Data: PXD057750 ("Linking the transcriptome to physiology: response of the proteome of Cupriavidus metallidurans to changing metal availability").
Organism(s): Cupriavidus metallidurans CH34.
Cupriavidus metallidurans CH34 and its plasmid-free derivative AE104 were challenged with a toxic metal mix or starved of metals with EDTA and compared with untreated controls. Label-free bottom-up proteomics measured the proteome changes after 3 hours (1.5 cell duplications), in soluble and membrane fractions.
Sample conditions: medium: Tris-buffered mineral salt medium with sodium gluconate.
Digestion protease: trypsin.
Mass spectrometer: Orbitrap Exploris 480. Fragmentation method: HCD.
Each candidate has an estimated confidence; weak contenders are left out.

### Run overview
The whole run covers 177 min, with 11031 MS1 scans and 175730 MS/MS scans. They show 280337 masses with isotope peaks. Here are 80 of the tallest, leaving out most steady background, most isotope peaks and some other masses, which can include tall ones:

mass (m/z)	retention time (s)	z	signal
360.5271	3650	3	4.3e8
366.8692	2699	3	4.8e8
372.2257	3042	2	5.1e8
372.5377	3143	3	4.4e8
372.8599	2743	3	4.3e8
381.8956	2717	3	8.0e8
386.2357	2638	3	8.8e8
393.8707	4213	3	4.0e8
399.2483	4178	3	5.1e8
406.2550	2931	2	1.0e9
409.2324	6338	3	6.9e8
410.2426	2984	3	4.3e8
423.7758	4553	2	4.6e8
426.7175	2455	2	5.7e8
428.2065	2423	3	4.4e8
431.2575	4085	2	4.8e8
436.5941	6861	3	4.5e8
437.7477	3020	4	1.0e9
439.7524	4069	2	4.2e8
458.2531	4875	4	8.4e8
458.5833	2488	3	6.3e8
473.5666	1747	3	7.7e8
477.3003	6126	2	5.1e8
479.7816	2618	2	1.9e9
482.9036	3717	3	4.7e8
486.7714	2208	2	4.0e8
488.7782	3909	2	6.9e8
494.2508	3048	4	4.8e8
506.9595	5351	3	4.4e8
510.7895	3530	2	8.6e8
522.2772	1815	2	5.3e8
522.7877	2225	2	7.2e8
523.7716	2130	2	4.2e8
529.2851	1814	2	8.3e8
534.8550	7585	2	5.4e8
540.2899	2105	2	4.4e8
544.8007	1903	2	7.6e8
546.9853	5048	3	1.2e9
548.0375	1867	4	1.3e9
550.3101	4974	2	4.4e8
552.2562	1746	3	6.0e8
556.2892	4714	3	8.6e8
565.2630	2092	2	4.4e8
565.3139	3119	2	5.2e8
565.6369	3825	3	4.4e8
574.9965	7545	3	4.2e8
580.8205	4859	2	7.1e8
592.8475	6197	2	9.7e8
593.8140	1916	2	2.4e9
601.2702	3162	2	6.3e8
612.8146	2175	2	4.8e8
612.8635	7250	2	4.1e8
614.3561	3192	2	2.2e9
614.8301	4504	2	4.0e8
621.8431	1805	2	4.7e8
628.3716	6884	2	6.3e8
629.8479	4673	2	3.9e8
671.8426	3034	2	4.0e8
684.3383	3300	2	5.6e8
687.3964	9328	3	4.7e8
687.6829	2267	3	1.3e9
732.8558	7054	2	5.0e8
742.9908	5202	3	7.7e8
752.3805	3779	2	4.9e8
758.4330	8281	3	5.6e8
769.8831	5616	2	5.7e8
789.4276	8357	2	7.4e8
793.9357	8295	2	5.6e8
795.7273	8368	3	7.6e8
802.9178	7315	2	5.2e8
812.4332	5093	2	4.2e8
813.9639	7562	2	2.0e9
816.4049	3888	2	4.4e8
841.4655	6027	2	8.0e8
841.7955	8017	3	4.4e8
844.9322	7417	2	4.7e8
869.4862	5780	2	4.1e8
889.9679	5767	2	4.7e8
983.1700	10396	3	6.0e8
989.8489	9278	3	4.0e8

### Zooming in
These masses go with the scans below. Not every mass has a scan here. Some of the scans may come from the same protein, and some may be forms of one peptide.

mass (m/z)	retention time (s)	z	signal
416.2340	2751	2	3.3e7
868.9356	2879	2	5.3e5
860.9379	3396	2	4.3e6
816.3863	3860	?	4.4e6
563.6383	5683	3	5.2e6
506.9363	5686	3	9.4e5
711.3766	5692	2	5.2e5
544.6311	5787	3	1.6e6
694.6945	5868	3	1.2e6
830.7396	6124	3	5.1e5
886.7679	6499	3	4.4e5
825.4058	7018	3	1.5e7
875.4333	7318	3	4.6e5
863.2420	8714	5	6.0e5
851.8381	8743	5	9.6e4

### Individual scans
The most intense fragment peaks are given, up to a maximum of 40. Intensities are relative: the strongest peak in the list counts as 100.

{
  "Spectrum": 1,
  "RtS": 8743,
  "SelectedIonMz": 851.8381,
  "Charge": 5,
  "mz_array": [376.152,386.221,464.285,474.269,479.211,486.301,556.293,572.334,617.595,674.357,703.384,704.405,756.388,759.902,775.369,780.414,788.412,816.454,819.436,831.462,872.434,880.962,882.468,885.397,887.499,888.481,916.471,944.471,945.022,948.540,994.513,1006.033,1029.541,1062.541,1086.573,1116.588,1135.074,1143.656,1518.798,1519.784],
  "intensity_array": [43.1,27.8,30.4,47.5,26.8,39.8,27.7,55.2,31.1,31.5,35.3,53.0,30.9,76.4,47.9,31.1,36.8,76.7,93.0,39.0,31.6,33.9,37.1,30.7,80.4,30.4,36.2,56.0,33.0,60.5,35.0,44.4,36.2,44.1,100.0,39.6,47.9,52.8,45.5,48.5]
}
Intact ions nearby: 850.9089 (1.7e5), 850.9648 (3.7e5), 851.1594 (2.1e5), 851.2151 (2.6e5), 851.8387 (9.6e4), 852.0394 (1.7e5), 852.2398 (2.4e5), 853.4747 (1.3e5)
Peak annotations: 486.30 is y4; 704.41 is y6; 819.44 is y7; 474.27 is y8 2+; 1143.66 is y10; 572.33 is y10 2+; 1518.80 is y13; 759.90 is y13 2+; 816.45 is y14 2+; 775.37 is b8; 376.15 is int. PYD
Potential peptides:
1. APGDGYTLFMGTIGTHAINQSLYSKLPYDPVKDFAPITR (60%)
From: Extra-cytoplasmic Solute Receptor (bug, Q1LH33), if the peptide is right

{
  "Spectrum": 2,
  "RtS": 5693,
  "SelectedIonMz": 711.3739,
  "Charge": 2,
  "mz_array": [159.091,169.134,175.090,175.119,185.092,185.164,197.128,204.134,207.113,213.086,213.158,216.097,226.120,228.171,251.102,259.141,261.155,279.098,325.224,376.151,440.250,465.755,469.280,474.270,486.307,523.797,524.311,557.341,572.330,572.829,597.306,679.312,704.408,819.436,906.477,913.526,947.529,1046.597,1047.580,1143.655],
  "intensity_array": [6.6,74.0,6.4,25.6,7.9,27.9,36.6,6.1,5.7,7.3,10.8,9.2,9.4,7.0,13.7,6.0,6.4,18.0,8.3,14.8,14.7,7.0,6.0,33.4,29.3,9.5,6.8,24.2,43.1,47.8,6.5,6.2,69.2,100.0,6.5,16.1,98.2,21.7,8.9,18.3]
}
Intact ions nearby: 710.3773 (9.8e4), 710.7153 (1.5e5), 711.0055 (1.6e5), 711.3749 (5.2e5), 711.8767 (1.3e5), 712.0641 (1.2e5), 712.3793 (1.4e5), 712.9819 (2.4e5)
Peak annotations: 175.12 is y1; 486.31 is y4; 557.34 is y5; 704.41 is y6; 819.44 is y7; 947.53 is y8; 474.27 is y8 2+; 1046.60 is y9; 1143.66 is y10; 572.33 is y10 2+; 279.10 is b2; 376.15 is b3; 259.14 is y2-NH3; 469.28 is y4-NH3; 465.76 is y8-NH3 2+; 251.10 is a2; 169.13 is int. PV-CO; 185.09 is int. DP-CO; 197.13 is int. PV; 213.09 is int. DP; 228.17 is int. VK; 325.22 is int. PVK; 440.25 is int. DPVK; 572.83 is y10 2+ 13C
Potential peptides:
1. YDPVKDFAPITR (99%)
From: Extra-cytoplasmic Solute Receptor (bug, Q1LH33)

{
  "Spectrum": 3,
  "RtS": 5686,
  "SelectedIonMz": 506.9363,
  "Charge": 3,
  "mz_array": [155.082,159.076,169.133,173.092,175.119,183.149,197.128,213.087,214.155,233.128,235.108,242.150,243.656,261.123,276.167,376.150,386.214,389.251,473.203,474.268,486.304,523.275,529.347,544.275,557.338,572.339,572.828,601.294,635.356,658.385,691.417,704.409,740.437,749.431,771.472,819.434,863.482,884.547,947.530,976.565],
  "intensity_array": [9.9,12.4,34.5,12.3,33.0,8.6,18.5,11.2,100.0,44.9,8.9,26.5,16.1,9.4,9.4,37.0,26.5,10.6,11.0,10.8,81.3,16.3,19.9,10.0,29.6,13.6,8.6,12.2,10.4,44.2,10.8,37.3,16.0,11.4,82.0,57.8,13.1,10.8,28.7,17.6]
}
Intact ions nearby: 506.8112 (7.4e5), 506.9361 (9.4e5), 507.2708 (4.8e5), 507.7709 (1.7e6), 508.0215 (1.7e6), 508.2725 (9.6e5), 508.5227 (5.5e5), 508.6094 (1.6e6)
Relative to scan 2, this peptide measures about 97.05 Da heavier. The peaks in common include that scan's y1, y4, y5, y6, y7, y8 and y8 2+. Moved by the same mass: scan 2's b2 to 376.15 (b3 here), b3 to 473.20 (b4 here).
Peak annotations: 175.12 is y1; 276.17 is y2; 389.25 is y3; 486.30 is y4; 243.66 is y4 2+; 557.34 is y5; 704.41 is y6; 819.43 is y7; 947.53 is y8; 474.27 is y8 2+; 261.12 is b2; 376.15 is b3; 473.20 is b4; 233.13 is a2; 169.13 is int. PV-CO; 197.13 is int. PV; 213.09 is int. DP
Potential peptides:
1. PYDPVKDFAPITR (99%)
From: Extra-cytoplasmic Solute Receptor (bug, Q1LH33)

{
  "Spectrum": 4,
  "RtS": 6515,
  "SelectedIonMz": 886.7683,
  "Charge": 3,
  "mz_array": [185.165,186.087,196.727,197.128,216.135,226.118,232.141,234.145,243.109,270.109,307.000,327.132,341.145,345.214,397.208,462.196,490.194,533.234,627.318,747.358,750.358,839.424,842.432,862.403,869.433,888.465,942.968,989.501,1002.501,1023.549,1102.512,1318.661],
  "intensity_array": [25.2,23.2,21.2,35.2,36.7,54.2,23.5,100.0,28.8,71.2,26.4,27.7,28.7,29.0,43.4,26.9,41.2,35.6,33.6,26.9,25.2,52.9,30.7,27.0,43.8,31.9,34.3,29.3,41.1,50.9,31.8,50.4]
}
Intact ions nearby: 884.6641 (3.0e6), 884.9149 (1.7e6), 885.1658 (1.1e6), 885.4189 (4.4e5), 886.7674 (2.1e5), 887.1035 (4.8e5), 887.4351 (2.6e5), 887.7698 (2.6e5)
Peak annotations: 234.15 is y2; 397.21 is y3; 839.42 is y7; 1023.55 is y9; 1318.66 is y12; 226.12 is b3; 341.15 is b4; 216.14 is y2-H2O; 270.11 is int. PGD; 327.13 is int. PGDG; 490.19 is int. PGDGY
Potential peptides:
1. APGDGYTLFM[Oxidation]GTIGTHAINQSLYSK (90%)
From: Extra-cytoplasmic Solute Receptor (bug, Q1LH33)

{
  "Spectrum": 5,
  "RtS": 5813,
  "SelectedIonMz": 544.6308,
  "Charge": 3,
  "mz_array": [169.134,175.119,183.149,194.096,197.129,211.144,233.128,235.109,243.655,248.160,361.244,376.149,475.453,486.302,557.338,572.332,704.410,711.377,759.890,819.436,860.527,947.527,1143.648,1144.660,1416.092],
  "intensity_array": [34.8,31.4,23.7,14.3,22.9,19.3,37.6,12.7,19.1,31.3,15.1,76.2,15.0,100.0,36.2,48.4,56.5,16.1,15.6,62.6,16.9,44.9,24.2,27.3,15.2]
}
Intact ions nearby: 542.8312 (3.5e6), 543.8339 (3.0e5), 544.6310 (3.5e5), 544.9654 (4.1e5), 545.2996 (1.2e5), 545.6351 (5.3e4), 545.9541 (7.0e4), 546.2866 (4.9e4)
Against scan 3, the neutral mass is about 113.08 Da heavier. Recurring here: scan 3's y1, y4, y4 2+, y5, y6, y7 and y8.
Peak annotations: 175.12 is y1; 486.30 is y4; 243.66 is y4 2+; 557.34 is y5; 704.41 is y6; 819.44 is y7; 947.53 is y8; 1143.65 is y10; 572.33 is y10 2+; 711.38 is y12 2+; 759.89 is y13 2+; 211.14 is b2; 183.15 is a2; 169.13 is int. PV-CO; 197.13 is int. PV; 376.15 is int. PYD; 1144.66 is y10 13C
Potential peptides:
1. LPYDPVKDFAPITR (99%)
From: Extra-cytoplasmic Solute Receptor (bug, Q1LH33)

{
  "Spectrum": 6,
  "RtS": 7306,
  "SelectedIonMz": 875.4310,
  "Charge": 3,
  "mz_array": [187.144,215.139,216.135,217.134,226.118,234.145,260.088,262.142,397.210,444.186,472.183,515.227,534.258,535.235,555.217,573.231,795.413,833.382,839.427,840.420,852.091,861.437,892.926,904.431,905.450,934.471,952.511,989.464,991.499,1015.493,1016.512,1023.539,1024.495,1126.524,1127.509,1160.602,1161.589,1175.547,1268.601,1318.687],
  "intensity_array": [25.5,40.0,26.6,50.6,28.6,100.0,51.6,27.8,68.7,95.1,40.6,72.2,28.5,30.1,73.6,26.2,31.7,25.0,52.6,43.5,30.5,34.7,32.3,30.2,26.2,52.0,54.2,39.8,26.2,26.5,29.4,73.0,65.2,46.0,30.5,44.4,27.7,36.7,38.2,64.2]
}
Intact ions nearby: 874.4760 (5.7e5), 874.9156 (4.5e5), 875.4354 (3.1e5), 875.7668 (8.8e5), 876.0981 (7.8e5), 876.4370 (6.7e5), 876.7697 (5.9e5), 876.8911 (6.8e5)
Peak annotations: 234.15 is y2; 397.21 is y3; 839.43 is y7; 952.51 is y8; 1023.54 is y9; 1160.60 is y10; 1318.69 is y12; 795.41 is y15 2+; 934.47 is y17 2+; 226.12 is b3; 904.43 is b9; 216.14 is y2-H2O; 1268.60 is y24-NH3 2+; 573.23 is int. PGDGYT[Dehydrated]
Potential peptides:
1. APGDGYT[Dehydrated]LFMGTIGTHAINQSLYSK (25%)
2. APGD[Dehydrated]GYTLFMGTIGTHAINQSLYSK (15%)
From: Extra-cytoplasmic Solute Receptor (bug, Q1LH33), if the peptide is right

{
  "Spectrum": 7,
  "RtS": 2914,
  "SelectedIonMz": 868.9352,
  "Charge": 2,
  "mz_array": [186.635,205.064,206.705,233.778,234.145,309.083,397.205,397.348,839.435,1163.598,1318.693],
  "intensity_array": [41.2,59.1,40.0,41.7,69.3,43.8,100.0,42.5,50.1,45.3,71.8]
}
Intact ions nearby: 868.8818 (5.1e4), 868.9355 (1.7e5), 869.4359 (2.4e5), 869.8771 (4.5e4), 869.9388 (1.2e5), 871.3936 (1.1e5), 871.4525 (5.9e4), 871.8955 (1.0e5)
Against scan 4, this peptide measures about 921.43 Da lighter. The peaks in common include that scan's y2, y3 and y7.
Peak annotations: 234.15 is y2; 397.21 is y3; 839.44 is y7; 1318.69 is y12; 205.06 is b2
Potential peptides:
1. M[Oxidation]GTIGTHAINQSLYSK (90%)
From: Extra-cytoplasmic Solute Receptor (bug, Q1LH33)

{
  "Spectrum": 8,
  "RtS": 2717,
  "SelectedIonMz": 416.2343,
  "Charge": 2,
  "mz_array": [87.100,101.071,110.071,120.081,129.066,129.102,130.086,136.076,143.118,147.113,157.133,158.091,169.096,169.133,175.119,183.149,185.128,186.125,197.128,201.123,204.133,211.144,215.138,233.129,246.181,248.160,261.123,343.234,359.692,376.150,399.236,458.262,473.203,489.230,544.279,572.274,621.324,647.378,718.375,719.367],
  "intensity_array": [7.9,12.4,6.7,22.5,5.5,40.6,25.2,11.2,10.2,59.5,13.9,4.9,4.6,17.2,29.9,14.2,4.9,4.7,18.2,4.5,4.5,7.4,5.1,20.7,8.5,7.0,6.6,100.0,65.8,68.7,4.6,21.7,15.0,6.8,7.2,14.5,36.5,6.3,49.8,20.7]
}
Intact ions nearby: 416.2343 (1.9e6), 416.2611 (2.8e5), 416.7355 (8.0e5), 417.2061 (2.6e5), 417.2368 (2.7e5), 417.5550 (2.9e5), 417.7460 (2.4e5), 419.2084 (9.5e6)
Relative to scan 5, this peptide measures about 800.42 Da lighter. Recurring here: scan 5's b2. Moved by the same mass: that scan's y8 to 147.11 (y1 here), y10 to 343.23 (y3 here).
Peak annotations: 147.11 is y1; 246.18 is y2; 343.23 is y3; 458.26 is y4; 621.32 is y5; 718.38 is y6; 359.69 is y6 2+; 211.14 is b2; 489.23 is b4; 129.10 is y1-H2O; 130.09 is y1-NH3; 183.15 is a2; 169.13 is int. PV-CO; 197.13 is int. PV; 233.13 is int. PY-CO; 261.12 is int. PY; 376.15 is int. PYD; 473.20 is int. PYDP; 572.27 is int. PYDPV; 136.08 is Y immonium
Potential peptides:
1. LPYDPVK (99%)
From: Extra-cytoplasmic Solute Receptor (bug, Q1LH33)

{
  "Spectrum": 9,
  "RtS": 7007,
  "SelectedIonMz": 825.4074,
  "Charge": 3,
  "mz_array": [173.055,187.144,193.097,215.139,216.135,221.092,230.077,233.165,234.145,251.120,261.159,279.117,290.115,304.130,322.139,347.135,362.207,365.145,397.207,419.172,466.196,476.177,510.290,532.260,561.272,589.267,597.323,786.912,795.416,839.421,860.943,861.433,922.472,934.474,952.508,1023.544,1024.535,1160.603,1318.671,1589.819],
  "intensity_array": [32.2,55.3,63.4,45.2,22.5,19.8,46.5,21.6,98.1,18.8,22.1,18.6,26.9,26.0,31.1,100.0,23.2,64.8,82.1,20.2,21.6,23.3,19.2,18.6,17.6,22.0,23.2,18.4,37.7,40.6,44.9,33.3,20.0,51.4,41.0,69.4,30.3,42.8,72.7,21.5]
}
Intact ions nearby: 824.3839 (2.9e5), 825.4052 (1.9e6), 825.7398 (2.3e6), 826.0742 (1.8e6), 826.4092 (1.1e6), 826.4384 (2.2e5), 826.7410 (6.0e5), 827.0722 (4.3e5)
Against scan 4, the neutral mass is about 184.08 Da lighter. The peaks in common include scan 4's y2, y3, y7, y9 and y12.
Peak annotations: 234.15 is y2; 397.21 is y3; 510.29 is y4; 597.32 is y5; 839.42 is y7; 952.51 is y8; 1023.54 is y9; 1160.60 is y10; 1318.67 is y12; 1589.82 is y15; 795.42 is y15 2+; 860.94 is y16 2+; 934.47 is y17 2+; 173.06 is b2; 230.08 is b3; 216.14 is y2-H2O; 476.18 is b5-H2O; 187.14 is int. TL-CO; 193.10 is int. GY-CO; 215.14 is int. TL; 221.09 is int. GY; 233.17 is int. LF-CO; 251.12 is int. FM-CO; 261.16 is int. LF; 279.12 is int. FM; 290.12 is int. MGT; 304.13 is int. GYT-H2O; 322.14 is int. GYT; 362.21 is int. TLF
Potential peptides:
1. GDGYTLFMGTIGTHAINQSLYSK (99%)
From: Extra-cytoplasmic Solute Receptor (bug, Q1LH33)

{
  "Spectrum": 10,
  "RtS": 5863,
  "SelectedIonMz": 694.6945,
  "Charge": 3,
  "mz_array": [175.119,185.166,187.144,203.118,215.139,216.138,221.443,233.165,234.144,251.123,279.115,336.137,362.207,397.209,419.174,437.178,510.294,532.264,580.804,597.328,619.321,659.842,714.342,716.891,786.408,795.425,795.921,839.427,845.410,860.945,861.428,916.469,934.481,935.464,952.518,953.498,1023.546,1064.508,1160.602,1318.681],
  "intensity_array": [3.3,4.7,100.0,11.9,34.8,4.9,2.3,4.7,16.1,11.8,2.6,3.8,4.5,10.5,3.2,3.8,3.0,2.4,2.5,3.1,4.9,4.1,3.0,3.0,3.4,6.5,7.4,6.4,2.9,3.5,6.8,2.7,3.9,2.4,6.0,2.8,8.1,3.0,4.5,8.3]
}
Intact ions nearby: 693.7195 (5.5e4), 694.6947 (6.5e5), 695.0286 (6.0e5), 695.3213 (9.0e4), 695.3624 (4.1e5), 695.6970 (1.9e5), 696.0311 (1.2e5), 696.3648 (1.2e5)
Against scan 9, this peptide measures about 392.14 Da lighter. The peaks in common include scan 9's y7, y8, y9, y10, y12, y15 2+, y16 2+ and y17 2+.
Peak annotations: 234.14 is y2; 397.21 is y3; 510.29 is y4; 597.33 is y5; 839.43 is y7; 952.52 is y8; 1023.55 is y9; 1160.60 is y10; 580.80 is y10 2+; 1318.68 is y12; 659.84 is y12 2+; 795.43 is y15 2+; 860.95 is y16 2+; 934.48 is y17 2+; 215.14 is b2; 362.21 is b3; 216.14 is y2-H2O; 786.41 is y15-H2O 2+; 532.26 is b5-H2O; 916.47 is b17-NH3 2+; 187.14 is a2; 251.12 is int. FM-CO; 279.12 is int. FM; 336.14 is int. FMG; 795.92 is y15 2+ 13C
Potential peptides:
1. TLFMGTIGTHAINQSLYSK (99%)
From: Extra-cytoplasmic Solute Receptor (bug, Q1LH33)

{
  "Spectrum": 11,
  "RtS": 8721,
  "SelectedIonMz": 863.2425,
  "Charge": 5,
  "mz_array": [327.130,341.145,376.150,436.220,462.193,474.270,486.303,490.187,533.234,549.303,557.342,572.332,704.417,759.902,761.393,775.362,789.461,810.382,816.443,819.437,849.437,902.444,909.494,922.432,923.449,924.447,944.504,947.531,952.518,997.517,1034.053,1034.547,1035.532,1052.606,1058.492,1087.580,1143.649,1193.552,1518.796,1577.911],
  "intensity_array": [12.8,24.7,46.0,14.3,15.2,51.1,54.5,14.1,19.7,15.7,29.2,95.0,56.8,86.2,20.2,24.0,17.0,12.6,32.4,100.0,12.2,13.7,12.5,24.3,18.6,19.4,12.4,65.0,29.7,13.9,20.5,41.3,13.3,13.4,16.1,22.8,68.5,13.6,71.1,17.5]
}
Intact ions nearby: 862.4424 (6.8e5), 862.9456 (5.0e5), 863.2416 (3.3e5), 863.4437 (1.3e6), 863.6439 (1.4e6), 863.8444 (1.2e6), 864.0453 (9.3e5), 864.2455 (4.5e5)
Peak annotations: 486.30 is y4; 557.34 is y5; 704.42 is y6; 819.44 is y7; 947.53 is y8; 474.27 is y8 2+; 1143.65 is y10; 572.33 is y10 2+; 1518.80 is y13; 759.90 is y13 2+; 816.44 is y14 2+; 952.52 is y16 2+; 1034.05 is y17 2+; 1034.55 is y27 3+; 341.15 is b4; 775.36 is b8; 922.43 is b9; 810.38 is b16 2+; 902.44 is b18 2+; 1058.49 is b21-NH3 2+; 327.13 is int. PGDG; 376.15 is int. PYD; 436.22 is int. YSK[Carbamidomethyl]; 549.30 is int. LYSK[Carbamidomethyl]
Potential peptides:
1. APGDGYTLFMGTIGTHAINQSLYSK[Carbamidomethyl]LPYDPVKDFAPITR (40%)
From: Extra-cytoplasmic Solute Receptor (bug, Q1LH33), if the peptide is right

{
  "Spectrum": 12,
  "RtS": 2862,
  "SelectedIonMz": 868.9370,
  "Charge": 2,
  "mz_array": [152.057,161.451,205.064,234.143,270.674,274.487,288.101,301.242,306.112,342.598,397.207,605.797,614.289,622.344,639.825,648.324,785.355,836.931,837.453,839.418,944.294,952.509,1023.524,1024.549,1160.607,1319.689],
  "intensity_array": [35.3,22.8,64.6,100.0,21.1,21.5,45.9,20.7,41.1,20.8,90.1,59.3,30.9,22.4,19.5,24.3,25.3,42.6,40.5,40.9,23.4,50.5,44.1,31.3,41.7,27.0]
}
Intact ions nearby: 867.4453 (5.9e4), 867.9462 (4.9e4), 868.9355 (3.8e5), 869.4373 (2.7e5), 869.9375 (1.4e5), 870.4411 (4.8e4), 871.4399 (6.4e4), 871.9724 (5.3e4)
Same precursor as scan 7. Shared peaks include scan 7's b2, y2, y3 and y7.
Peak annotations: 234.14 is y2; 397.21 is y3; 839.42 is y7; 952.51 is y8; 1160.61 is y10; 205.06 is b2; 306.11 is b3; 785.36 is b8; 614.29 is b12 2+; 288.10 is b3-H2O; 836.93 is prec-CH4SO 2+
Potential peptides:
1. M[Oxidation]GTIGTHAINQSLYSK (99%)
From: Extra-cytoplasmic Solute Receptor (bug, Q1LH33)

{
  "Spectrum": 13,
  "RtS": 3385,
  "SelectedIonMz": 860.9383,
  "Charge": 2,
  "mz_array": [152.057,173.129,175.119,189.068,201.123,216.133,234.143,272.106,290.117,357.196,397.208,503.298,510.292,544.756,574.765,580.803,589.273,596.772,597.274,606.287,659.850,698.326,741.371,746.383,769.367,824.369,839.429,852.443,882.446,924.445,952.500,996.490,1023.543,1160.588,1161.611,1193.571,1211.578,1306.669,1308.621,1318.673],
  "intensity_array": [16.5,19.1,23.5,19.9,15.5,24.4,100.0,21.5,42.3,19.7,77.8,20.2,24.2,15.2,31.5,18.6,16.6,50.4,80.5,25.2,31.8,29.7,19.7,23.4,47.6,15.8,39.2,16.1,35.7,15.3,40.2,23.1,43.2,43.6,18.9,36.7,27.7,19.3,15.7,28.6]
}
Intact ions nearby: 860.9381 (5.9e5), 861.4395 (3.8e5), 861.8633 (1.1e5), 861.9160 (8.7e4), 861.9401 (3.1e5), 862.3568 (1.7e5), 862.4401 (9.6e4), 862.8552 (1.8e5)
Compared with scan 7, this peptide measures about 15.99 Da lighter. Recurring here: that scan's y2, y3, y7 and y12. Moved by the same mass: scan 7's b2 to 189.07.
Peak annotations: 234.14 is y2; 397.21 is y3; 510.29 is y4; 839.43 is y7; 952.50 is y8; 1023.54 is y9; 1160.59 is y10; 580.80 is y10 2+; 1318.67 is y12; 659.85 is y12 2+; 189.07 is b2; 290.12 is b3; 698.33 is b7; 769.37 is b8; 882.45 is b9; 996.49 is b10; 1211.58 is b12; 606.29 is b12 2+; 216.13 is y2-H2O; 272.11 is b3-H2O; 1193.57 is b12-H2O; 1306.67 is b13-H2O; 741.37 is a8; 173.13 is int. SL-CO; 201.12 is int. SL
Potential peptides:
1. MGTIGTHAINQSLYSK (99%)
From: Extra-cytoplasmic Solute Receptor (bug, Q1LH33)

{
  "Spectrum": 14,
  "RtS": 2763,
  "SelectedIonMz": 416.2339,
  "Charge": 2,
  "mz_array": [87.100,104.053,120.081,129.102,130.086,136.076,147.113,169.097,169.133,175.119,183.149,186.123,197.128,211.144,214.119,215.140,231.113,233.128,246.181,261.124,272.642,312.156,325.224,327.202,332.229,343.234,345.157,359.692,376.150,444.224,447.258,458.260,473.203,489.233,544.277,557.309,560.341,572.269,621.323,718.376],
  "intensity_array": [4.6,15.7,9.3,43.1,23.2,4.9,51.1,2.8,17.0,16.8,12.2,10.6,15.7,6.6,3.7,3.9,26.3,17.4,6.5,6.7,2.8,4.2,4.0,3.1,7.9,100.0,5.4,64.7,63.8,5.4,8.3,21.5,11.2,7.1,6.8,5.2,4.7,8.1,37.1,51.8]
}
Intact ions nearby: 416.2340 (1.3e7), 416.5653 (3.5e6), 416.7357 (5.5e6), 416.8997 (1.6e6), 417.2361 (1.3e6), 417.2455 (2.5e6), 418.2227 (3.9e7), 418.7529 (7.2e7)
Same precursor as scan 8. Shared peaks include scan 8's b4, y1, y2, y3, y4, y5, y6 and y6 2+.
Peak annotations: 147.11 is y1; 246.18 is y2; 343.23 is y3; 458.26 is y4; 621.32 is y5; 718.38 is y6; 359.69 is y6 2+; 211.14 is b2; 489.23 is b4; 129.10 is y1-H2O; 130.09 is y1-NH3; 325.22 is y3-H2O; 183.15 is a2; 169.13 is int. PV-CO; 197.13 is int. PV; 233.13 is int. PY-CO; 261.12 is int. PY; 312.16 is int. DPV; 376.15 is int. PYD; 473.20 is int. PYDP; 572.27 is int. PYDPV; 136.08 is Y immonium
Potential peptides:
1. LPYDPVK (99%)
From: Extra-cytoplasmic Solute Receptor (bug, Q1LH33)

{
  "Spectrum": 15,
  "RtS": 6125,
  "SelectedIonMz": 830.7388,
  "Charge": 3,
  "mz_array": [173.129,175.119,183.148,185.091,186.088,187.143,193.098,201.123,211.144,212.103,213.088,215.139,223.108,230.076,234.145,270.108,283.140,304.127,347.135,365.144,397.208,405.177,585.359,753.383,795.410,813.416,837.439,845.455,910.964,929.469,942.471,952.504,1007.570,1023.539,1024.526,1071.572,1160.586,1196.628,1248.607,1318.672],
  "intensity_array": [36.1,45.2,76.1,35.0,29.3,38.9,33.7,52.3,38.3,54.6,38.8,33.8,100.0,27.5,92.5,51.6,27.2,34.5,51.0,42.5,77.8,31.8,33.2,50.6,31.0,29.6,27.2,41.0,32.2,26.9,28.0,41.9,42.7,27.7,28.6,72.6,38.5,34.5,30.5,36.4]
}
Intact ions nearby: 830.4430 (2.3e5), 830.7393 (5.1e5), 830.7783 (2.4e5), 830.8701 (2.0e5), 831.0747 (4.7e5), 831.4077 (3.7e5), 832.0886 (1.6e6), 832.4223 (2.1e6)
Compared with scan 9, this peptide measures about 15.99 Da heavier. The peaks in common include that scan's b3, y2, y3, y8, y9, y10, y12 and y15 2+. Moved by the same mass, divided by the ion's charge: scan 9's y17 2+ to 942.47.
Peak annotations: 234.15 is y2; 397.21 is y3; 952.50 is y8; 1023.54 is y9; 1160.59 is y10; 1318.67 is y12; 795.41 is y15 2+; 942.47 is y17 2+; 230.08 is b3
Potential peptides:
1. GDGYTLFM[Oxidation]GTIGTHAINQSLYSK (90%)
From: Extra-cytoplasmic Solute Receptor (bug, Q1LH33)

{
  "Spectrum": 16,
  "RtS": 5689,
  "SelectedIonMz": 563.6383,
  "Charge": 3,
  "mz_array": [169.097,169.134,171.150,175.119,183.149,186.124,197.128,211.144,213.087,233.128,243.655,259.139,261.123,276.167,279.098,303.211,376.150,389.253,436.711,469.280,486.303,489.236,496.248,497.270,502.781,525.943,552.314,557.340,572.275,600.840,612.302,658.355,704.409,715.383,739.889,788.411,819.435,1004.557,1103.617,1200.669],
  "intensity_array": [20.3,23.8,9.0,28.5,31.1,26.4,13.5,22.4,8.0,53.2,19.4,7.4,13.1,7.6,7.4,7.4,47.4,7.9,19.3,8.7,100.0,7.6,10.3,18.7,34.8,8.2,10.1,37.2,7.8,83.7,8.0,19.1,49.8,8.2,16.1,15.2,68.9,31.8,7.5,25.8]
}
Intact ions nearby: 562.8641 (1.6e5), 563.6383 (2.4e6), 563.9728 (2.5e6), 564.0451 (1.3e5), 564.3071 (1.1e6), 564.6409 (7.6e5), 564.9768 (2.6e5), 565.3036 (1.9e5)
Compared with scan 5, the neutral mass is about 57.02 Da heavier. Shared peaks include scan 5's b2, y1, y4, y4 2+, y5, y6 and y7. Moved by the same mass, divided by the ion's charge: that scan's y8 to 1004.56, y10 to 1200.67, y10 2+ to 600.84, y12 2+ to 739.89, y13 2+ to 788.41.
Peak annotations: 175.12 is y1; 276.17 is y2; 389.25 is y3; 486.30 is y4; 243.66 is y4 2+; 557.34 is y5; 704.41 is y6; 819.44 is y7; 1004.56 is y8; 502.78 is y8 2+; 1103.62 is y9; 552.31 is y9 2+; 1200.67 is y10; 600.84 is y10 2+; 658.36 is y11 2+; 739.89 is y12 2+; 788.41 is y13 2+; 525.94 is y13 3+; 211.14 is b2; 489.24 is b4; 259.14 is y2-NH3; 186.12 is y3-H2O 2+; 469.28 is y4-NH3; 183.15 is a2; 169.10 is int. AP; 169.13 is int. PV-CO; 197.13 is int. PV; 213.09 is int. DP; 233.13 is int. PY-CO; 261.12 is int. PY; 279.10 is int. YD; 376.15 is int. PYD; 497.27 is int. DPVK[Carbamidomethyl]; 572.28 is int. PYDPV; 715.38 is int. PVK[Carbamidomethyl]DFA
Potential peptides:
1. LPYDPVK[Carbamidomethyl]DFAPITR (90%)
From: Extra-cytoplasmic Solute Receptor (bug, Q1LH33)

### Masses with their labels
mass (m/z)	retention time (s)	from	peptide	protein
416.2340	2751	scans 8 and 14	LPYDPVK	bug
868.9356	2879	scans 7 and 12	M[Oxidation]GTIGTHAINQSLYSK	bug
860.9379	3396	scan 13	MGTIGTHAINQSLYSK	bug
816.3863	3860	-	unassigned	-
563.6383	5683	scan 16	LPYDPVK[Carbamidomethyl]DFAPITR	bug
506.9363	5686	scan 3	PYDPVKDFAPITR	bug
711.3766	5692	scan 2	YDPVKDFAPITR	bug
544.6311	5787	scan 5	LPYDPVKDFAPITR	bug
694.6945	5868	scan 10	TLFMGTIGTHAINQSLYSK	bug
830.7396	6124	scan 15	GDGYTLFM[Oxidation]GTIGTHAINQSLYSK	bug
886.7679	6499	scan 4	APGDGYTLFM[Oxidation]GTIGTHAINQSLYSK	bug
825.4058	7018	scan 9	GDGYTLFMGTIGTHAINQSLYSK	bug
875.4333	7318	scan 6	APGDGYT[Dehydrated]LFMGTIGTHAINQSLYSK (only a guess)	bug, if the peptide is right
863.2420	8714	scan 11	APGDGYTLFMGTIGTHAINQSLYSK[Carbamidomethyl]LPYDPVKDFAPITR (only a guess)	bug, if the peptide is right
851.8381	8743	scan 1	APGDGYTLFMGTIGTHAINQSLYSKLPYDPVKDFAPITR (uncertain)	bug, if the peptide is right

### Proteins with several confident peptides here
- Scans 2, 3, 4, 5, 7, 8, 9, 10, 12, 13, 14, 15 and 16: 8 peptides of Extra-cytoplasmic Solute Receptor (bug, Q1LH33). These scans cover residues 93-131 of its 334 residues. Scans 1, 6 and 11 may belong here too.